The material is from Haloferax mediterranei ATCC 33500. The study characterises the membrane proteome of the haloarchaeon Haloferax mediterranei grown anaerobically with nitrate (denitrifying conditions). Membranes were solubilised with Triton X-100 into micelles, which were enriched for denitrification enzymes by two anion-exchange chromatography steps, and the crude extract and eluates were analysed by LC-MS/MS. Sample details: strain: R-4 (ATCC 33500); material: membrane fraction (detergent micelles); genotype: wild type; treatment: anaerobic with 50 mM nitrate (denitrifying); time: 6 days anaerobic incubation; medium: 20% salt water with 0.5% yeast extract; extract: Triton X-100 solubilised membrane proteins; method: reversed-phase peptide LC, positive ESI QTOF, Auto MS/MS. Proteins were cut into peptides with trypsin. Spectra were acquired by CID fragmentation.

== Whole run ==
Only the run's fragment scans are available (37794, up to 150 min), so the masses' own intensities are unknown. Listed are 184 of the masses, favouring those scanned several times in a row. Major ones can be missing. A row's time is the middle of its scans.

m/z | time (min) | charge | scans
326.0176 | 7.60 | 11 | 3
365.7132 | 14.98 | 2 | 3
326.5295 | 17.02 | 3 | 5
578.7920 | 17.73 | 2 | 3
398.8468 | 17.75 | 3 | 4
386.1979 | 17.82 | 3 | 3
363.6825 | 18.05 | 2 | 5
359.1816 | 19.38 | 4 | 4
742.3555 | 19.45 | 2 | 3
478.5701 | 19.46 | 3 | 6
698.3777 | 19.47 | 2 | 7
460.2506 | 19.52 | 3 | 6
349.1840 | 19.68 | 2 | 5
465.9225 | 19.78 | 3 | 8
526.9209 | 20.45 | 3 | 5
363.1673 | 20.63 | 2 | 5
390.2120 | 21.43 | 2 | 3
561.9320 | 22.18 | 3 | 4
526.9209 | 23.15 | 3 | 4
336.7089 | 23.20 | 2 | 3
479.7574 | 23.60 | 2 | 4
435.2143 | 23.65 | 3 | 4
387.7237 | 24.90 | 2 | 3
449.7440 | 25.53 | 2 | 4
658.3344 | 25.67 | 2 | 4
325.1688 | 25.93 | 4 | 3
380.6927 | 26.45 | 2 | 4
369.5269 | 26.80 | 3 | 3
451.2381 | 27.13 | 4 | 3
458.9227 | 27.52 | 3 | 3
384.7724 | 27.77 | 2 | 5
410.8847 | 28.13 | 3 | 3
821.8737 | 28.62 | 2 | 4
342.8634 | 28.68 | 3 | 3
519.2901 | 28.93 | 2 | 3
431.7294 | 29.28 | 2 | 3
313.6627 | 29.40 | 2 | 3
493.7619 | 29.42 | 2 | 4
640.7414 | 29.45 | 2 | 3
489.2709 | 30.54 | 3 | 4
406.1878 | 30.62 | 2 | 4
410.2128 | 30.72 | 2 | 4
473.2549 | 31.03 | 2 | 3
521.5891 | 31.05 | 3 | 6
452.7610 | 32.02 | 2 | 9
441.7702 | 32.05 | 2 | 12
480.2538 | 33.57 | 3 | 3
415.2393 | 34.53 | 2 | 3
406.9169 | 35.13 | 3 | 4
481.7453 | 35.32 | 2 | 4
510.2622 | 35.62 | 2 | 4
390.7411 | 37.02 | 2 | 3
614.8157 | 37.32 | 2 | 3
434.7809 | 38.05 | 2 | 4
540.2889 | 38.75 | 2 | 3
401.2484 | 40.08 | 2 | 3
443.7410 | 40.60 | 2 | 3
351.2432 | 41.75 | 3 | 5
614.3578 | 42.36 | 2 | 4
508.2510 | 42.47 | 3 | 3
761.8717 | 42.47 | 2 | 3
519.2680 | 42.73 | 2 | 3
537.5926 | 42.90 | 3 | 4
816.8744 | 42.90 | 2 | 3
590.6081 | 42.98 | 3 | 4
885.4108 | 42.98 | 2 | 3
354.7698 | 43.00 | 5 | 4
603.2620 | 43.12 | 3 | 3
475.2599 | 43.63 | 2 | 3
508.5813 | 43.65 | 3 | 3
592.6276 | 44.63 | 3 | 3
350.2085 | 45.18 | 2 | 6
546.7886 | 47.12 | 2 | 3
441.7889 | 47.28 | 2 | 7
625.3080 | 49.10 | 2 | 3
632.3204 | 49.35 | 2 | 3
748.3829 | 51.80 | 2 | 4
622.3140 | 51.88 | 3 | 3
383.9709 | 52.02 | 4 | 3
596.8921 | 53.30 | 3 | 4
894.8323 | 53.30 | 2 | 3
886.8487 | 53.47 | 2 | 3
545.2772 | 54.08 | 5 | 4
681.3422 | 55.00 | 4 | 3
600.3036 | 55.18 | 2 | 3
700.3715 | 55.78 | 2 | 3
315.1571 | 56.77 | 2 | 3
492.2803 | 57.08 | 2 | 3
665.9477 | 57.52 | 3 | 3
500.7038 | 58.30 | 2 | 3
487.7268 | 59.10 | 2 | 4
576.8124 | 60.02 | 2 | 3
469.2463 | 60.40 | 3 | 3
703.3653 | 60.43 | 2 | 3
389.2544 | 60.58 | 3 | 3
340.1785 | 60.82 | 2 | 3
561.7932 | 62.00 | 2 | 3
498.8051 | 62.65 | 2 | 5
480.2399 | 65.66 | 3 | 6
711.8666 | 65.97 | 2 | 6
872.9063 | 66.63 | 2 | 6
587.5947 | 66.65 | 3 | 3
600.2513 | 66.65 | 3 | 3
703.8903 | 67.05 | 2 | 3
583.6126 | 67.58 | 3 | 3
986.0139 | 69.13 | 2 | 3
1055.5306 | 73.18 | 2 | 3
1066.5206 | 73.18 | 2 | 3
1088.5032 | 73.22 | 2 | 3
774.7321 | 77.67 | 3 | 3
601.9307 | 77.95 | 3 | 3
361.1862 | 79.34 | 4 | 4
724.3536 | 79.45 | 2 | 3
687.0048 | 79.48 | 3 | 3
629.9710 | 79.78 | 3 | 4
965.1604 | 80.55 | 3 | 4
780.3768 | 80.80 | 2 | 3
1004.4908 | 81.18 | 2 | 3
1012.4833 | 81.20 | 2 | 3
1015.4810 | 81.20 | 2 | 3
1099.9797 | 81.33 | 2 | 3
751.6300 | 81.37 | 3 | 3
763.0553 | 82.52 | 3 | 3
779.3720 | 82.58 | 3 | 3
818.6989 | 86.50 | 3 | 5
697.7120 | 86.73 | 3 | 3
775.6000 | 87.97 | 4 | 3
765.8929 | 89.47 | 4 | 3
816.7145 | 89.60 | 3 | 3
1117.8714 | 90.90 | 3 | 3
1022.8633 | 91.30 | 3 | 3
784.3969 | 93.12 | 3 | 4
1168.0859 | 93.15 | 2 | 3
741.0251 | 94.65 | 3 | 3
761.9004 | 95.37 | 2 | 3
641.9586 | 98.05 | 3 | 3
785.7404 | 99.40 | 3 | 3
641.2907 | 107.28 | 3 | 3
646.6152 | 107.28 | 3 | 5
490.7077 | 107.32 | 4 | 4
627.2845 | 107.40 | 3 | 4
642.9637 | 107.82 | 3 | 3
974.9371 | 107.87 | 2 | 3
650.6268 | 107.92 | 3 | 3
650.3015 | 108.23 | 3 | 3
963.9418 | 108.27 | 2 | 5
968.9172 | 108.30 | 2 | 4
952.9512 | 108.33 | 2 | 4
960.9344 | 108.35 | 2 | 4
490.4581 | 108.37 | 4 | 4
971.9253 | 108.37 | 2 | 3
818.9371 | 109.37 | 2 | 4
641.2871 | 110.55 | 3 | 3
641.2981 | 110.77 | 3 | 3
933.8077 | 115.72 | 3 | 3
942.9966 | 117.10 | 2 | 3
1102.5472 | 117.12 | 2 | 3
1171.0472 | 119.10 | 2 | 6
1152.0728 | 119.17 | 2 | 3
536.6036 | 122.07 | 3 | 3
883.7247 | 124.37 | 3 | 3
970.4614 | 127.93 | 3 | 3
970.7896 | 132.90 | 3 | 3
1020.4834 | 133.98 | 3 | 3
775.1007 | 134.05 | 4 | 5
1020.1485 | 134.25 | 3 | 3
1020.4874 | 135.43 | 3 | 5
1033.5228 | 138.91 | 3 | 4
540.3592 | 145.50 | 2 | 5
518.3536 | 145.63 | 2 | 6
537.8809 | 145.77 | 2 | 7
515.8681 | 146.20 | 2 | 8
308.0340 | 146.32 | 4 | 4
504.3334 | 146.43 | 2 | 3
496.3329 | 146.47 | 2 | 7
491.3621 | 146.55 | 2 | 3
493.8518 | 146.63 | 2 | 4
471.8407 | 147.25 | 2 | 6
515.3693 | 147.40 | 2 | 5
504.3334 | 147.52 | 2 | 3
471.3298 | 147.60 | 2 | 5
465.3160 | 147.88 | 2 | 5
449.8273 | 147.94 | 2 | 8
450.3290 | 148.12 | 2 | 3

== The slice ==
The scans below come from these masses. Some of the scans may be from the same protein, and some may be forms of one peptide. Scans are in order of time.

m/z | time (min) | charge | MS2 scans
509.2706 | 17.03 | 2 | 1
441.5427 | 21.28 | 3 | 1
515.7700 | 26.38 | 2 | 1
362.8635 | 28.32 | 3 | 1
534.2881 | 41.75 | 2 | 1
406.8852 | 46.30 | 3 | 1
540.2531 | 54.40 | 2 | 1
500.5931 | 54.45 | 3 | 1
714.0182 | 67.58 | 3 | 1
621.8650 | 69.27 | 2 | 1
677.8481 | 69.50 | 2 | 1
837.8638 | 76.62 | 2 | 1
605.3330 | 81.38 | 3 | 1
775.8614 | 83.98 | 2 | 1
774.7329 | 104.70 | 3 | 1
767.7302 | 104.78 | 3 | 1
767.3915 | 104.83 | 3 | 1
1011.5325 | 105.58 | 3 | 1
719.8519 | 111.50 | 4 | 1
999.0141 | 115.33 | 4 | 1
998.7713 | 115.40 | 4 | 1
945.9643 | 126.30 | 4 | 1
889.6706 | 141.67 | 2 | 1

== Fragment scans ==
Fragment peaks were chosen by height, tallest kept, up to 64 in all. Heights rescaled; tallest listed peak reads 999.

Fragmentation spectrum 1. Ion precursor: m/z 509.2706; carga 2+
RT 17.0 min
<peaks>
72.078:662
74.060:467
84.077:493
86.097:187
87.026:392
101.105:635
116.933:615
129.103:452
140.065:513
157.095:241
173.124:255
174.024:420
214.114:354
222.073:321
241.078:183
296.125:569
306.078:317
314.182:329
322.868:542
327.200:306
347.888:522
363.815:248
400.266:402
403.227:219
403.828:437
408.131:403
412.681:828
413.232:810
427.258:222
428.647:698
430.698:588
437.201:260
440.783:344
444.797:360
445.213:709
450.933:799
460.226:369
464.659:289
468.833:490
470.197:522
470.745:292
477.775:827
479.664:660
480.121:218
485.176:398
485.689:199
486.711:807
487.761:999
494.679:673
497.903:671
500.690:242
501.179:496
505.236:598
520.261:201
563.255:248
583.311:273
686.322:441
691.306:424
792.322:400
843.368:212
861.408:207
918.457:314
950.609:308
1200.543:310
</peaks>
First choice: VGGLQC(+57.02)AQGK
Confidence in the match: high, 90%
Could also be: none
From: Glutamate-1-semialdehyde 2,1-aminomutase (hemL, I3R0S2)
Fragment ions:
  403.23 y4
  563.26 y5
  691.31 y6
  861.41 y8
  918.46 y9
  157.10 b2
  214.11 b3
  327.20 b4
  686.32 b7
  129.10 a2
  72.08 V immonium
  86.10 L/I immonium
  101.11 K immonium

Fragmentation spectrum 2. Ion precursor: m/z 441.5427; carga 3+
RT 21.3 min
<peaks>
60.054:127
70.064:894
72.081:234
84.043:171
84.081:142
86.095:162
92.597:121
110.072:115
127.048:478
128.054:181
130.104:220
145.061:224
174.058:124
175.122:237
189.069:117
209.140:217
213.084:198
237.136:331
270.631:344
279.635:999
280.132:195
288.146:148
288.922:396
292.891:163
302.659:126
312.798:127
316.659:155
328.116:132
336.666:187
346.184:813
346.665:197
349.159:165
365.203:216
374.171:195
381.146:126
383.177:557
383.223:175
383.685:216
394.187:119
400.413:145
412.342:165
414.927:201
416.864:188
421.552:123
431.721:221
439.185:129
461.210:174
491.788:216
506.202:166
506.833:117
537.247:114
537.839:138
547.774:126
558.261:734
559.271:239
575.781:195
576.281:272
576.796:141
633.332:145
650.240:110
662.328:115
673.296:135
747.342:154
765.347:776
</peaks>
First choice: GDGAHVIDPDGNR
Confidence in the match: very high, 99%
Could also be: none
From: Glutamate-1-semialdehyde 2,1-aminomutase (hemL, I3R0S2)
Fragment ions:
  175.12 y1
  346.18 y3
  461.21 y4
  558.26 y5
  279.64 y5++
  673.30 y6
  575.78 y11++
  537.25 b6
  765.35 b8
  383.18 b8++
  270.63 y5-H2O++
  316.66 b7-H2O++
  747.34 b8-H2O
  374.17 b8-H2O++
  145.06 a2
  209.14 int. HV-CO
  237.14 int. HV
  328.12 int. DPD
  70.06 P immonium
  72.08 V immonium
  86.10 L/I immonium
  110.07 H immonium
  576.28 y11++ M+1

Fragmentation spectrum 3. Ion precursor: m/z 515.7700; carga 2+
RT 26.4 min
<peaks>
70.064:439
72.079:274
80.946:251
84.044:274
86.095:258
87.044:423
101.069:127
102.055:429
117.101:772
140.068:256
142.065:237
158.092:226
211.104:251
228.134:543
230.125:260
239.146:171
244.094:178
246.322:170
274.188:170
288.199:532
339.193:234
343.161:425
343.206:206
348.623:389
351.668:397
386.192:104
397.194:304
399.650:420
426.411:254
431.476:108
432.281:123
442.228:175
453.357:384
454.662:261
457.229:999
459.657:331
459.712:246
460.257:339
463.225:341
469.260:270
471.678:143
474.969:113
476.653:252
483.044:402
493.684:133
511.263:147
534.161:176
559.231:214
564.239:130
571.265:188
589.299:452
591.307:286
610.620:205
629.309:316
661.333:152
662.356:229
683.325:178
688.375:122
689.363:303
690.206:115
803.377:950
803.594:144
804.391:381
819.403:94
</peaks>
First choice: VQDVEGDIR
Confidence in the match: high, 90%
Could also be: none
From: tRNA (cytidine(56)-2'-O)-methyltransferase (HFX_1186, I3R3T9)
Fragment ions:
  288.20 y2
  460.26 y4
  589.30 y5
  688.38 y6
  803.38 y7
  228.13 b2
  343.16 b3
  442.23 b4
  571.27 b5
  158.09 y1-NH3
  457.23 y8-H2O++
  211.10 b2-NH3
  72.08 V immonium
  84.04 E-H2O immonium
  86.10 L/I immonium
  101.07 Q immonium
  102.06 E immonium

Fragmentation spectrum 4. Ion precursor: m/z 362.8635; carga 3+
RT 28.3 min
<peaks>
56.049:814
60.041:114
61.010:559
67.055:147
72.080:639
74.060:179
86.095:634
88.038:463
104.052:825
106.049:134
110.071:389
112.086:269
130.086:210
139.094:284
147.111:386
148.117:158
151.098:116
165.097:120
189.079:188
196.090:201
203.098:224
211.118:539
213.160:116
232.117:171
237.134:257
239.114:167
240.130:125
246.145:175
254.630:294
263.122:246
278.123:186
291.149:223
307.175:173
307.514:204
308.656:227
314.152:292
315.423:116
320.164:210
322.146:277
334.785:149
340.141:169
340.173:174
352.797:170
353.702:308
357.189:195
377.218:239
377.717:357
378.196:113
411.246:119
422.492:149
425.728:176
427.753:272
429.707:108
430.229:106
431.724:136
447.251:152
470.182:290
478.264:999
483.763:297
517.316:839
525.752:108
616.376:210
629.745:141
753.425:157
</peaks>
First choice: MTTHVGLTAR
Confidence in the match: very high, 99%
Could also be: none
From: tRNA (cytidine(56)-2'-O)-methyltransferase (HFX_1186, I3R3T9)
Fragment ions:
  517.32 y5
  616.38 y6
  753.43 y7
  377.22 y7++
  427.75 y8++
  478.26 y9++
  314.15 b6++
  357.19 parent-NH3+++
  72.08 V immonium
  74.06 T immonium
  86.10 L/I immonium
  104.05 M immonium
  110.07 H immonium
  112.09 R-NH3 immonium

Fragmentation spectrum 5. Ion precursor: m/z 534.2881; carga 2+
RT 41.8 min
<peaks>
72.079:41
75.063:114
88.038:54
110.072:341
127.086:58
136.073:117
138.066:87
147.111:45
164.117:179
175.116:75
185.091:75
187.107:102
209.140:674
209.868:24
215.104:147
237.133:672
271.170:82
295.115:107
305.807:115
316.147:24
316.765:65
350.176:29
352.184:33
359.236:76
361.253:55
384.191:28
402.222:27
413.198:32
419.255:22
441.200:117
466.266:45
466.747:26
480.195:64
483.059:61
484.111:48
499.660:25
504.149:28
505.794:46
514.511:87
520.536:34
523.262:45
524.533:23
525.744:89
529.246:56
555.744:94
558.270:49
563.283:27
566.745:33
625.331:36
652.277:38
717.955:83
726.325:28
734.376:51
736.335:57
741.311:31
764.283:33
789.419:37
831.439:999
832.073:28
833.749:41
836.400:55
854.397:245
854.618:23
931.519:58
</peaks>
First choice: no confident match

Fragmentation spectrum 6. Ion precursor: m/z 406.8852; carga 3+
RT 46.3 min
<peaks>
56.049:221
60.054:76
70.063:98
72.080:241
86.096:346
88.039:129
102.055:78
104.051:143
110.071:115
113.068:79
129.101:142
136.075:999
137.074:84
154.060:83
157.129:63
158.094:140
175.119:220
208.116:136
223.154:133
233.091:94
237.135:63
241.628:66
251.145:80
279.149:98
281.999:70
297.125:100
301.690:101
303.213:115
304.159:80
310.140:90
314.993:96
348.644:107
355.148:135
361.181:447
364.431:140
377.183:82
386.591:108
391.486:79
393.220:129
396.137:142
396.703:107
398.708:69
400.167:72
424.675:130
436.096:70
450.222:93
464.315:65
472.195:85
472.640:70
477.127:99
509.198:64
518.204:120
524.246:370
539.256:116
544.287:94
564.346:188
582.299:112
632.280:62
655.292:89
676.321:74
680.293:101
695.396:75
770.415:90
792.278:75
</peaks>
First choice: IVHLTMYGER
Confidence in the match: very high, 99%
Could also be: none
From: tRNA (cytidine(56)-2'-O)-methyltransferase (HFX_1186, I3R3T9)
Fragment ions:
  175.12 y1
  304.16 y2
  361.18 y3
  524.25 y4
  655.29 y5
  564.35 b5
  695.40 b6
  158.09 y1-NH3
  237.14 int. VH
  72.08 V immonium
  86.10 L/I immonium
  102.06 E immonium
  104.05 M immonium
  110.07 H immonium
  136.08 Y immonium

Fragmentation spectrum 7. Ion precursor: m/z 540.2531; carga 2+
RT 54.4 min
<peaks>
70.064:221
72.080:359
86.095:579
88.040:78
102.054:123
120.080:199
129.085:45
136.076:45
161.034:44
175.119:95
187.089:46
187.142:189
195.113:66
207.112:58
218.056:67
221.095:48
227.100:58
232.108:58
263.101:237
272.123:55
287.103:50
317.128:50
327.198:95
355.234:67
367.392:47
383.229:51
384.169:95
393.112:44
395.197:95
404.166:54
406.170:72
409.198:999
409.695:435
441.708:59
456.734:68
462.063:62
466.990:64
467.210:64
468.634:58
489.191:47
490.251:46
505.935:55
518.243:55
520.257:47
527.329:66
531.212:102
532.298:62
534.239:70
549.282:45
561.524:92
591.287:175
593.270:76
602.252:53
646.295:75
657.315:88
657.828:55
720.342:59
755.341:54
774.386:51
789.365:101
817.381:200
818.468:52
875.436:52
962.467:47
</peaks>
First choice: FDPEAMVDR
Confidence in the match: high, 90%
Could also be: none
From: Signal recognition particle receptor FtsY (ftsY, I3R0W3)
Fragment ions:
  175.12 y1
  520.26 y4
  591.29 y5
  720.34 y6
  817.38 y7
  409.20 y7++
  263.10 b2
  489.19 b4
  70.06 P immonium
  72.08 V immonium
  88.04 D immonium
  102.05 E immonium
  120.08 F immonium

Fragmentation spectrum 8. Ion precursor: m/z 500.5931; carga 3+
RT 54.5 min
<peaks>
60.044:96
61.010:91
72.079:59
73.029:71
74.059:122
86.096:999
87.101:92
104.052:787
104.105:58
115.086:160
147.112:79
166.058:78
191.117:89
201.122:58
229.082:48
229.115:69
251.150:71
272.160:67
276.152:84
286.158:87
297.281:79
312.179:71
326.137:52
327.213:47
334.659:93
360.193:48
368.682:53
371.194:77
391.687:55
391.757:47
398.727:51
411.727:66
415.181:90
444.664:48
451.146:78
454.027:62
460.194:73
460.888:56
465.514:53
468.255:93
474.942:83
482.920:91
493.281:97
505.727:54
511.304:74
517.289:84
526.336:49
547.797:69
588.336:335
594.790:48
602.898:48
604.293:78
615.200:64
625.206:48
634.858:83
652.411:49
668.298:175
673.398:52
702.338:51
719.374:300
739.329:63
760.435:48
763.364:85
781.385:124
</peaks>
First choice: LHTSNDLMAQLEK
Confidence in the match: very high, 99%
Could also be: none
From: Signal recognition particle receptor FtsY (ftsY, I3R0W3)
Fragment ions:
  147.11 y1
  74.06 y1++
  276.15 y2
  517.29 y4
  588.34 y5
  719.37 y6
  360.19 y6++
  251.15 b2
  668.30 b6
  334.66 b6++
  781.39 b7
  286.16 y5-NH3++
  702.34 y6-NH3
  326.14 b6-NH3++
  763.36 b7-H2O
  604.29 b11-NH3++
  371.19 int. QLE
  60.04 S immonium
  86.10 L/I immonium
  104.05 M immonium
  87.10 L/I immonium M+1

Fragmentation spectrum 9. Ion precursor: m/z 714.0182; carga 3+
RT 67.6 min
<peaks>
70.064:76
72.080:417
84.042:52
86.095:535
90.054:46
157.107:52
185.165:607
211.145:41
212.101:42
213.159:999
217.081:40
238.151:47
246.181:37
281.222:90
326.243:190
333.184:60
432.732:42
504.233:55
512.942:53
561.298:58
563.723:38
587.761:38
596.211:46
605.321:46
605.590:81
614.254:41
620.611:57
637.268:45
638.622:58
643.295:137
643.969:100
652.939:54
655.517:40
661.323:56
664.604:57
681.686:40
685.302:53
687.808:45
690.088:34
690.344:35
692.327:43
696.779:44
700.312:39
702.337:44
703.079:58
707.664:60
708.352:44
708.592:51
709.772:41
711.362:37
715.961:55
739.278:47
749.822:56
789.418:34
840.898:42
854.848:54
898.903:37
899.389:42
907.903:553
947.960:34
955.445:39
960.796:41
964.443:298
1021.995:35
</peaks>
First choice: VILPDNAGHSMDTVEDITGR
Confidence in the match: high, 90%
Could also be: none
From: tRNA (cytidine(56)-2'-O)-methyltransferase (HFX_1186, I3R3T9)
Fragment ions:
  333.18 y3
  561.30 y5
  690.34 y6
  789.42 y7
  907.90 y17++
  964.44 y18++
  643.30 y18+++
  213.16 b2
  326.24 b3
  157.11 y1-H2O
  700.31 y13-H2O++
  898.90 y17-H2O++
  899.39 y17-NH3++
  955.45 y18-H2O++
  185.17 a2
  211.15 int. LP
  217.08 int. DT
  70.06 P immonium
  72.08 V immonium
  86.10 L/I immonium

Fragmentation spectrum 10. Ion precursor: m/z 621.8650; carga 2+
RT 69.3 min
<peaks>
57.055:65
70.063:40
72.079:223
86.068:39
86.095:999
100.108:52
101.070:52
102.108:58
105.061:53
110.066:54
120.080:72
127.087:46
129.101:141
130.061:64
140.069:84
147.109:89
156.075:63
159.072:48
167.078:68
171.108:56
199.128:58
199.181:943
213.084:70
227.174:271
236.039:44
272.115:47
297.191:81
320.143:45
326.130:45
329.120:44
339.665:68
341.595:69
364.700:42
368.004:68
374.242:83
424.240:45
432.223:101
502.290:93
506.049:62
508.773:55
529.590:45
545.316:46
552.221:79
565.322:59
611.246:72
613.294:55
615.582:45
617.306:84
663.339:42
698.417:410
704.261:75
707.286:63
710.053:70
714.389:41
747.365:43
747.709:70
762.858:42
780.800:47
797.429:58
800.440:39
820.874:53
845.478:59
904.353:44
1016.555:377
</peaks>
First choice: IIGGGFPVGAIGGK
Confidence in the match: high, 90%
Could also be: none
From: Glutamate-1-semialdehyde 2,1-aminomutase (hemL, I3R0S2)
Fragment ions:
  374.24 y4
  502.29 y6
  698.42 y8
  845.48 y9
  1016.56 y12
  508.77 y12++
  565.32 y13++
  227.17 b2
  545.32 b6
  129.10 y1-H2O
  199.18 a2
  70.06 P immonium
  72.08 V immonium
  86.10 L/I immonium
  120.08 F immonium

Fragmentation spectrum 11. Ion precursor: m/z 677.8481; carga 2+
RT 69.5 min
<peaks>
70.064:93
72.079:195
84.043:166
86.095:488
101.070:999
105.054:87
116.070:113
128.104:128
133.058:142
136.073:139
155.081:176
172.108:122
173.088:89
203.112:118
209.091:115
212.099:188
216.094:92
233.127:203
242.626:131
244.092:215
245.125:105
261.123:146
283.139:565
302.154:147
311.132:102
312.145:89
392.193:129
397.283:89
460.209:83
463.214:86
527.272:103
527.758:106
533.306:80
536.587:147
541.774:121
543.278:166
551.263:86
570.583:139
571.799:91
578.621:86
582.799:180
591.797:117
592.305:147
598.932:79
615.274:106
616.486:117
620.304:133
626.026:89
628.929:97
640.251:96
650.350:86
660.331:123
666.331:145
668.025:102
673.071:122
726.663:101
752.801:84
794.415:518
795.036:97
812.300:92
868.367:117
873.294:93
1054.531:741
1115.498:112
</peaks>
First choice: ATQPYPFFVER
Confidence in the match: high, 90%
Could also be: none
From: Glutamate-1-semialdehyde 2,1-aminomutase (hemL, I3R0S2)
Fragment ions:
  794.42 y6
  1054.53 y8
  591.80 y9++
  582.80 y9-H2O++
  155.08 b2-H2O
  283.14 b3-H2O
  620.30 int. PFFVE
  70.06 P immonium
  72.08 V immonium
  101.07 Q immonium
  136.07 Y immonium

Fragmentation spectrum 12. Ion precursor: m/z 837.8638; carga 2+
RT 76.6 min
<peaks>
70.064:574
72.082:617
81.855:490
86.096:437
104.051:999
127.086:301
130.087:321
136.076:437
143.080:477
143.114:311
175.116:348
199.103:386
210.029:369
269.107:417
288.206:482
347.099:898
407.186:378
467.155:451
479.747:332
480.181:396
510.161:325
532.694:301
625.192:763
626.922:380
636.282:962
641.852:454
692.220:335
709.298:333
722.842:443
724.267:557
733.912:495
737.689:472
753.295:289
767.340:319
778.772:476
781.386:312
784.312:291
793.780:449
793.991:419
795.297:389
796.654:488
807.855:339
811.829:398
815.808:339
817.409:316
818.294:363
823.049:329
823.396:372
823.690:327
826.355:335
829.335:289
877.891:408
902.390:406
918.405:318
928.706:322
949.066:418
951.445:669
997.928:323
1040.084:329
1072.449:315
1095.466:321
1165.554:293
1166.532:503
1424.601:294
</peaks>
First choice: no reliable match

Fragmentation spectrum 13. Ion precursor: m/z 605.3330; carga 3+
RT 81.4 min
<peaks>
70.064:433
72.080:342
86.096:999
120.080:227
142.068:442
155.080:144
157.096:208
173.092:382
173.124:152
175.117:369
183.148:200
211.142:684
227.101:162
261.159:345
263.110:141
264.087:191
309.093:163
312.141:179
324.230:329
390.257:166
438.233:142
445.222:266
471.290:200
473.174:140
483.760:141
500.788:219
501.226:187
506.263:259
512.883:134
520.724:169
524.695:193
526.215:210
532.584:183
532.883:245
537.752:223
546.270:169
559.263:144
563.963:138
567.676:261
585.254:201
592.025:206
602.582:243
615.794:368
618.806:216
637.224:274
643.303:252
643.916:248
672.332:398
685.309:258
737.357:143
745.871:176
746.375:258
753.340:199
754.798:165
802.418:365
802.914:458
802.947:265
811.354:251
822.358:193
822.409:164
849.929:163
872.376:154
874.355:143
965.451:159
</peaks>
First choice: PILFLGVGQGYDHIER
Confidence in the match: low, 50%
Could also be: none
From: Signal recognition particle receptor FtsY (ftsY, I3R0W3), if the peptide is right
Fragment ions:
  175.12 y1
  537.75 y9++
  615.79 y11++
  672.33 y12++
  745.87 y13++
  802.42 y14++
  211.14 b2
  324.23 b3
  471.29 b4
  872.38 y7-NH3
  737.36 y13-NH3++
  183.15 a2
  473.17 int. GYDH
  70.06 P immonium
  72.08 V immonium
  86.10 L/I immonium
  120.08 F immonium
  746.38 y13++ M+1
  802.91 y14++ M+1

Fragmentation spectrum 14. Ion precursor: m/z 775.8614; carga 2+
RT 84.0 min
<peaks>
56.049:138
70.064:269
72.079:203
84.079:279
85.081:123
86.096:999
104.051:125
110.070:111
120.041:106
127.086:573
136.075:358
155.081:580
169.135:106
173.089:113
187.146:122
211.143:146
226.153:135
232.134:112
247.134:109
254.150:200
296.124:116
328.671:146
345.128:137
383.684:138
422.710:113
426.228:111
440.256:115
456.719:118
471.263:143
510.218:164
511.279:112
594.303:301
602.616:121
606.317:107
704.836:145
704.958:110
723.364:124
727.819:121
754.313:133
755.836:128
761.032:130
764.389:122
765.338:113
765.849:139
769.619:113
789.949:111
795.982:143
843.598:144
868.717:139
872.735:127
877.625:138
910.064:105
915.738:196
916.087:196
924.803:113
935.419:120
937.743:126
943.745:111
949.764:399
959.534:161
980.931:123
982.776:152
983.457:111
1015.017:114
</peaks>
First choice: NQPVEGETQTYER
Confidence in the match: very low, 35%
Could also be: none
From: (R)-specific enoyl-CoA hydratase (phaJ, I3R4N1), if the peptide is right
Fragment ions:
  983.46 b9
  70.06 P immonium
  72.08 V immonium
  136.08 Y immonium

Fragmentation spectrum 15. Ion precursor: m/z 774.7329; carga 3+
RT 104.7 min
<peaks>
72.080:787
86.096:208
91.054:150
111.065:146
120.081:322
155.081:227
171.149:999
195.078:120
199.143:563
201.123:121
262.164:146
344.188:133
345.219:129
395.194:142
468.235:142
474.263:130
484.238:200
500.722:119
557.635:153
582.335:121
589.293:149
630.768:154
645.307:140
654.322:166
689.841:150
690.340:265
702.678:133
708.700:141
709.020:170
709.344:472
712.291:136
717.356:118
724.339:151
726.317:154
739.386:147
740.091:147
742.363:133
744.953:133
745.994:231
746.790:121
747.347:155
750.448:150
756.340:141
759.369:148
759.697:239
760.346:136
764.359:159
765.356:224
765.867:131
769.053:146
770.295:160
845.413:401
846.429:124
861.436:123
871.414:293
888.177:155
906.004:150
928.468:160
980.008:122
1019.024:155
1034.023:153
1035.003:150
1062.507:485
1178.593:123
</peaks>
First choice: VVGPDLTIFVDEAVAGQDAVER with a sodium ion in place of a proton (+21.982 Da); the site is not settled
Confidence in the match: low, 40%
Could also be: none
From: Signal recognition particle receptor FtsY (ftsY, I3R0W3), if the peptide is right
Fragment ions:
  474.26 y4
  589.29 y5
  717.36 y6
  845.41 y8
  764.36 y14++
  871.41 y16++
  1034.02 y19++
  1062.51 y20++
  199.14 b2
  1178.59 b11
  171.15 a2
  769.05 parent-NH3+++
  72.08 V immonium
  86.10 L/I immonium
  120.08 F immonium

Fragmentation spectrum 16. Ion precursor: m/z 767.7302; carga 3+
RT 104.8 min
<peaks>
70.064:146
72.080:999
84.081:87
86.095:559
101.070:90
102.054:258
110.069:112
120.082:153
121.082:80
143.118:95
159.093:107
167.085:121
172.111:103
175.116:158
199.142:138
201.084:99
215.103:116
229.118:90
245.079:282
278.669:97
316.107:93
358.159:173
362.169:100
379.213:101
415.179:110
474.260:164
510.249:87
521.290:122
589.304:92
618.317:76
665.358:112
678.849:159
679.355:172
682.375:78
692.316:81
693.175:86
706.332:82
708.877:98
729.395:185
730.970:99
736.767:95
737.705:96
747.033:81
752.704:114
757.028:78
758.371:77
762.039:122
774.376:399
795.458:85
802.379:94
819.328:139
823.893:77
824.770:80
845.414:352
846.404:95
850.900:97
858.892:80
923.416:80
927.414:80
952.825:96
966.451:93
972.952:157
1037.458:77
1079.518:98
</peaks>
First choice: VVGPDLTIFVDEAVAGQDAVER as its M+1 isotope
Confidence in the match: high, 90%
Could also be: none
From: Signal recognition particle receptor FtsY (ftsY, I3R0W3)
Fragment ions:
  175.12 y1
  474.26 y4
  589.30 y5
  774.38 y7
  845.41 y8
  199.14 b2
  682.38 b7
  795.46 b8
  362.17 int. FVD
  415.18 int. VDEA
  70.06 P immonium
  72.08 V immonium
  86.10 L/I immonium
  101.07 Q immonium
  102.05 E immonium
  120.08 F immonium

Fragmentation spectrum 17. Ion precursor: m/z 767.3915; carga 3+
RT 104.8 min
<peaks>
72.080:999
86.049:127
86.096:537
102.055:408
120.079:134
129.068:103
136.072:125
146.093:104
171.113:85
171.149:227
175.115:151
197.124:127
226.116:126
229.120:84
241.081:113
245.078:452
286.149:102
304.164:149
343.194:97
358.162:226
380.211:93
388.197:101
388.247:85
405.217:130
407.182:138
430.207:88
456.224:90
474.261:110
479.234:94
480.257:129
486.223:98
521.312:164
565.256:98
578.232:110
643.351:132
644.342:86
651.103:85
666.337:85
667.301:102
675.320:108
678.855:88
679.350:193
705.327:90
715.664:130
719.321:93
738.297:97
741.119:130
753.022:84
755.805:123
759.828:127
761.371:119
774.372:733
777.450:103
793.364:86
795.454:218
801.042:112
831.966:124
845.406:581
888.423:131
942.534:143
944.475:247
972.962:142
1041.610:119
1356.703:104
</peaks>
First choice: VVGPDLTIFVDEAVAGQDAVER
Confidence in the match: high, 90%
Could also be: none
From: Signal recognition particle receptor FtsY (ftsY, I3R0W3)
Fragment ions:
  304.16 y2
  474.26 y4
  774.37 y7
  845.41 y8
  944.48 y9
  795.45 b8
  942.53 b9
  1041.61 b10
  1356.70 b13
  286.15 y2-H2O
  229.12 y4-NH3++
  777.45 b8-H2O
  171.15 a2
  171.11 int. AV
  245.08 int. DE
  72.08 V immonium
  86.10 L/I immonium
  102.06 E immonium
  120.08 F immonium

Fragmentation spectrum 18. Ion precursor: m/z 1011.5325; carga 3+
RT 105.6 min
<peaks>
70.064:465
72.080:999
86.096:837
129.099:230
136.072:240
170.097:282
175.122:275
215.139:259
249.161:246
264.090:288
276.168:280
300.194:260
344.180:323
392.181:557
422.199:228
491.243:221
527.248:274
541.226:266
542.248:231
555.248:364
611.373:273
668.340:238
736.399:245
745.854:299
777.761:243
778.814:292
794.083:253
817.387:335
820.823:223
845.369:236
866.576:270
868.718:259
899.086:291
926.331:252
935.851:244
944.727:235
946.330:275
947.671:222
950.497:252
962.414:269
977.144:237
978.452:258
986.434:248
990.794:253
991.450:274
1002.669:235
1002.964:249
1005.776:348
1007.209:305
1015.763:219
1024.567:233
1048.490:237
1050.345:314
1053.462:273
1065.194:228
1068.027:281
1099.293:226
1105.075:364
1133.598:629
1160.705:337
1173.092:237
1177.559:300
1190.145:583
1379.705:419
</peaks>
First choice: YIDYVLGYGPLLYGHDIPEPIQAAVQK
Confidence in the match: low, 60%
Could also be: none
From: Glutamate-1-semialdehyde 2,1-aminomutase (hemL, I3R0S2), if the peptide is right
Fragment ions:
  1105.08 y20++
  1133.60 y21++
  1190.15 y22++
  392.18 b3
  555.25 b4
  1379.71 b25++
  249.16 a2
  527.25 a4
  70.06 P immonium
  72.08 V immonium
  86.10 L/I immonium

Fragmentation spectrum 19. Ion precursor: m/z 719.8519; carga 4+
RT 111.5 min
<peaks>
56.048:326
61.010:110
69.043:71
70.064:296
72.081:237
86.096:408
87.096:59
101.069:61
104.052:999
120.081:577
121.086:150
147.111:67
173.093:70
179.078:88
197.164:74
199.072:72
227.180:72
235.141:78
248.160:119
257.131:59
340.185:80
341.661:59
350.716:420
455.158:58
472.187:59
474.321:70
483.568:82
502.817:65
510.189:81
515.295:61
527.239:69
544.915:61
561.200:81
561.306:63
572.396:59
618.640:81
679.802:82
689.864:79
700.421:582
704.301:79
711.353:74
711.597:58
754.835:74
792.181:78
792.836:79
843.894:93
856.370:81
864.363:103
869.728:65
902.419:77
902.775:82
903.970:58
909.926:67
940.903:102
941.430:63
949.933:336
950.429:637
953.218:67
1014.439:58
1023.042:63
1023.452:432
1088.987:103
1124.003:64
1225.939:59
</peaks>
First choice: unassigned

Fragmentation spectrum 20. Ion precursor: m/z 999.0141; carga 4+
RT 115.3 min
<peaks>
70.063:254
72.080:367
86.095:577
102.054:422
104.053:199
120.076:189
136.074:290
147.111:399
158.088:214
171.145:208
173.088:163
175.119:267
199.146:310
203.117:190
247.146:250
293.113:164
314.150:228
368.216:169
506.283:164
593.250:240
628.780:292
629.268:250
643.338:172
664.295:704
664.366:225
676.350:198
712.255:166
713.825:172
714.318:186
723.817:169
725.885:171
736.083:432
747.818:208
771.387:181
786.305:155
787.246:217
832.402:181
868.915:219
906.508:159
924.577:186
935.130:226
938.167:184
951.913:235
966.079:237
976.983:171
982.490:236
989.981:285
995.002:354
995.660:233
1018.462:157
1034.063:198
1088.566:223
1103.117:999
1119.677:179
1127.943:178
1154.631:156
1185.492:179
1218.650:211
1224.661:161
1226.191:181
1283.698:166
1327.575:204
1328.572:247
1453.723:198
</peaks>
First choice: no peptide assigned

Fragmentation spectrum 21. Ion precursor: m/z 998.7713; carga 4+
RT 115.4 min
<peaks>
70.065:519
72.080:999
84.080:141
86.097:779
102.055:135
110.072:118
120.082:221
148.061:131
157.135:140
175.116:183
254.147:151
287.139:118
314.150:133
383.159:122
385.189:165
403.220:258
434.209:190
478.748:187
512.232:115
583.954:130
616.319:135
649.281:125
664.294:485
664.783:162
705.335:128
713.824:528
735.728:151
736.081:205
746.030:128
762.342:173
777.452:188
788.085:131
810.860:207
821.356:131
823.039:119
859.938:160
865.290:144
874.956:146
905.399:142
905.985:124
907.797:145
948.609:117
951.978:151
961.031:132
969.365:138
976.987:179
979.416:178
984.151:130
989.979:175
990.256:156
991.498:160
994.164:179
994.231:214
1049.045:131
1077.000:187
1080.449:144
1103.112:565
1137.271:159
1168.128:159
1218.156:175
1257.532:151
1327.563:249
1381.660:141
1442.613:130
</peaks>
First choice: EVFEEHGEDIAAVMTEPILANTAIIHPVDGYLQTLR
Confidence in the match: low, 40%
Could also be: none
From: Glutamate-1-semialdehyde 2,1-aminomutase (hemL, I3R0S2), if the peptide is right
Fragment ions:
  175.12 y1
  905.99 y16++
  1103.11 y20++
  1218.16 y22++
  1327.56 b12
  664.29 b12++
  713.82 b13++
  102.06 a1
  994.23 parent-H2O++++
  70.07 P immonium
  72.08 V immonium
  86.10 L/I immonium
  110.07 H immonium
  120.08 F immonium

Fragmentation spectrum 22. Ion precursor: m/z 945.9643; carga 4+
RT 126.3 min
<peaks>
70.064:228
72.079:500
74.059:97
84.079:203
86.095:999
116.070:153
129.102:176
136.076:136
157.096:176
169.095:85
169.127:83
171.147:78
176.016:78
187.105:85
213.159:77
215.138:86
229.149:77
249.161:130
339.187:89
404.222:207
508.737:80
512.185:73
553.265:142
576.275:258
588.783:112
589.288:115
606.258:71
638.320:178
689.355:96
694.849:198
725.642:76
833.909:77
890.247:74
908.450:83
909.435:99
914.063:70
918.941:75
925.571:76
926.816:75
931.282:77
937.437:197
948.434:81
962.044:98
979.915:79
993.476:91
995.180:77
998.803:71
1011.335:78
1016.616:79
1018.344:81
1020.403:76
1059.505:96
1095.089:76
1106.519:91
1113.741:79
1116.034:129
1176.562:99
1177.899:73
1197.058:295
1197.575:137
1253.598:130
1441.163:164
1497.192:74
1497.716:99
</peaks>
First choice: LISHEQGGDPAAVIYDAVEYAEAHDIDIVLGDTAGR
Confidence in the match: high, 90%
Could also be: none
From: Signal recognition particle receptor FtsY (ftsY, I3R0W3)
Fragment ions:
  404.22 y4
  576.28 y6
  689.36 y7
  908.45 y17++
  1197.06 y22++
  1253.60 y23++
  937.44 b9
  553.27 b11++
  1176.56 b12
  588.78 b12++
  638.32 b13++
  694.85 b14++
  833.91 b16++
  1497.19 b28++
  1106.52 y21-H2O++
  508.74 b10-H2O++
  909.44 a9
  169.10 int. PA
  213.16 int. VI
  70.06 P immonium
  72.08 V immonium
  74.06 T immonium
  86.10 L/I immonium
  136.08 Y immonium
  589.29 b12++ M+1

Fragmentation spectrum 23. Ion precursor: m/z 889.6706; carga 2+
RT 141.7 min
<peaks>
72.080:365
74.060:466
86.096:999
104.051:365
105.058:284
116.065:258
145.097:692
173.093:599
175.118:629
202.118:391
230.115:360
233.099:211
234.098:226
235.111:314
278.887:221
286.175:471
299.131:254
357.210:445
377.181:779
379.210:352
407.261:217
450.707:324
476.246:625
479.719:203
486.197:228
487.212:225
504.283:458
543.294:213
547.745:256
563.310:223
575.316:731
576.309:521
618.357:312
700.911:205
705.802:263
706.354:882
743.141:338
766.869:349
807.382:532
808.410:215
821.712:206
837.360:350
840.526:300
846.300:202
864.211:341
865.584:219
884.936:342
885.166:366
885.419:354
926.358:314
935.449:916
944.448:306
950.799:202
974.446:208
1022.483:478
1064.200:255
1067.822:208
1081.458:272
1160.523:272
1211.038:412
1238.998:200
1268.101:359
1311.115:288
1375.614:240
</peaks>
First choice: unassigned

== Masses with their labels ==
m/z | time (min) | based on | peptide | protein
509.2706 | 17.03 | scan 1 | VGGLQC(+57.02)AQGK | hemL
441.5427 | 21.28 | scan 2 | GDGAHVIDPDGNR | hemL
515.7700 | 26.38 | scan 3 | VQDVEGDIR | tRNA (cytidine(56)-2'-O)-methyltransferase (I3R3T9)
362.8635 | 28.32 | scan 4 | MTTHVGLTAR | tRNA (cytidine(56)-2'-O)-methyltransferase (I3R3T9)
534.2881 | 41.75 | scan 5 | unassigned | -
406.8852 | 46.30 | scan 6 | IVHLTMYGER | tRNA (cytidine(56)-2'-O)-methyltransferase (I3R3T9)
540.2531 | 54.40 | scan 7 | FDPEAMVDR | ftsY
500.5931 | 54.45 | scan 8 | LHTSNDLMAQLEK | ftsY
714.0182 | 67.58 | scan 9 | VILPDNAGHSMDTVEDITGR | tRNA (cytidine(56)-2'-O)-methyltransferase (I3R3T9)
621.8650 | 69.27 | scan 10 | IIGGGFPVGAIGGK | hemL
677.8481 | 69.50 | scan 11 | ATQPYPFFVER | hemL
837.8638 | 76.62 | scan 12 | unassigned | -
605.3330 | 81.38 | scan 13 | PILFLGVGQGYDHIER (only a guess) | ftsY, if the peptide is right
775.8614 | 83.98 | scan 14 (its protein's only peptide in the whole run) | NQPVEGETQTYER (only a guess) | phaJ, if the peptide is right (rests on one peptide)
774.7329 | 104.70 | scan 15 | VVGPDLTIFVDEAVAGQDAVER with a sodium ion in place of a proton (+21.982 Da); the site is not settled (only a guess) | ftsY, if the peptide is right
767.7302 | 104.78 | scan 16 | VVGPDLTIFVDEAVAGQDAVER as its M+1 isotope | ftsY
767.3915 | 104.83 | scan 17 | VVGPDLTIFVDEAVAGQDAVER | ftsY
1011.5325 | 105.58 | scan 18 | YIDYVLGYGPLLYGHDIPEPIQAAVQK (uncertain) | hemL, if the peptide is right
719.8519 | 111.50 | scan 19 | unassigned | -
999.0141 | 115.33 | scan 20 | unassigned | -
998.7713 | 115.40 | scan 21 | EVFEEHGEDIAAVMTEPILANTAIIHPVDGYLQTLR (only a guess) | hemL, if the peptide is right
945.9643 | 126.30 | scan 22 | LISHEQGGDPAAVIYDAVEYAEAHDIDIVLGDTAGR | ftsY
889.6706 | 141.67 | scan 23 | unassigned | -

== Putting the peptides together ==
- Scans 1, 2, 10 and 11: 4 peptides of Glutamate-1-semialdehyde 2,1-aminomutase (hemL, I3R0S2). These scans cover residues 27-50, 242-251 and 264-277 of its 445 residues. Scans 18 and 21 may belong here too.
- Scans 3, 4, 6 and 9: 4 peptides of tRNA (cytidine(56)-2'-O)-methyltransferase (HFX_1186, I3R3T9). These scans cover residues 22-31, 38-57 and 81-99 of its 180 residues.
- Scans 7, 8, 16, 17 and 22: 4 peptides of Signal recognition particle receptor FtsY (ftsY, I3R0W3). These scans cover residues 324-372, 376-397 and 450-458 of its 464 residues. Scans 13 and 15 may belong here too.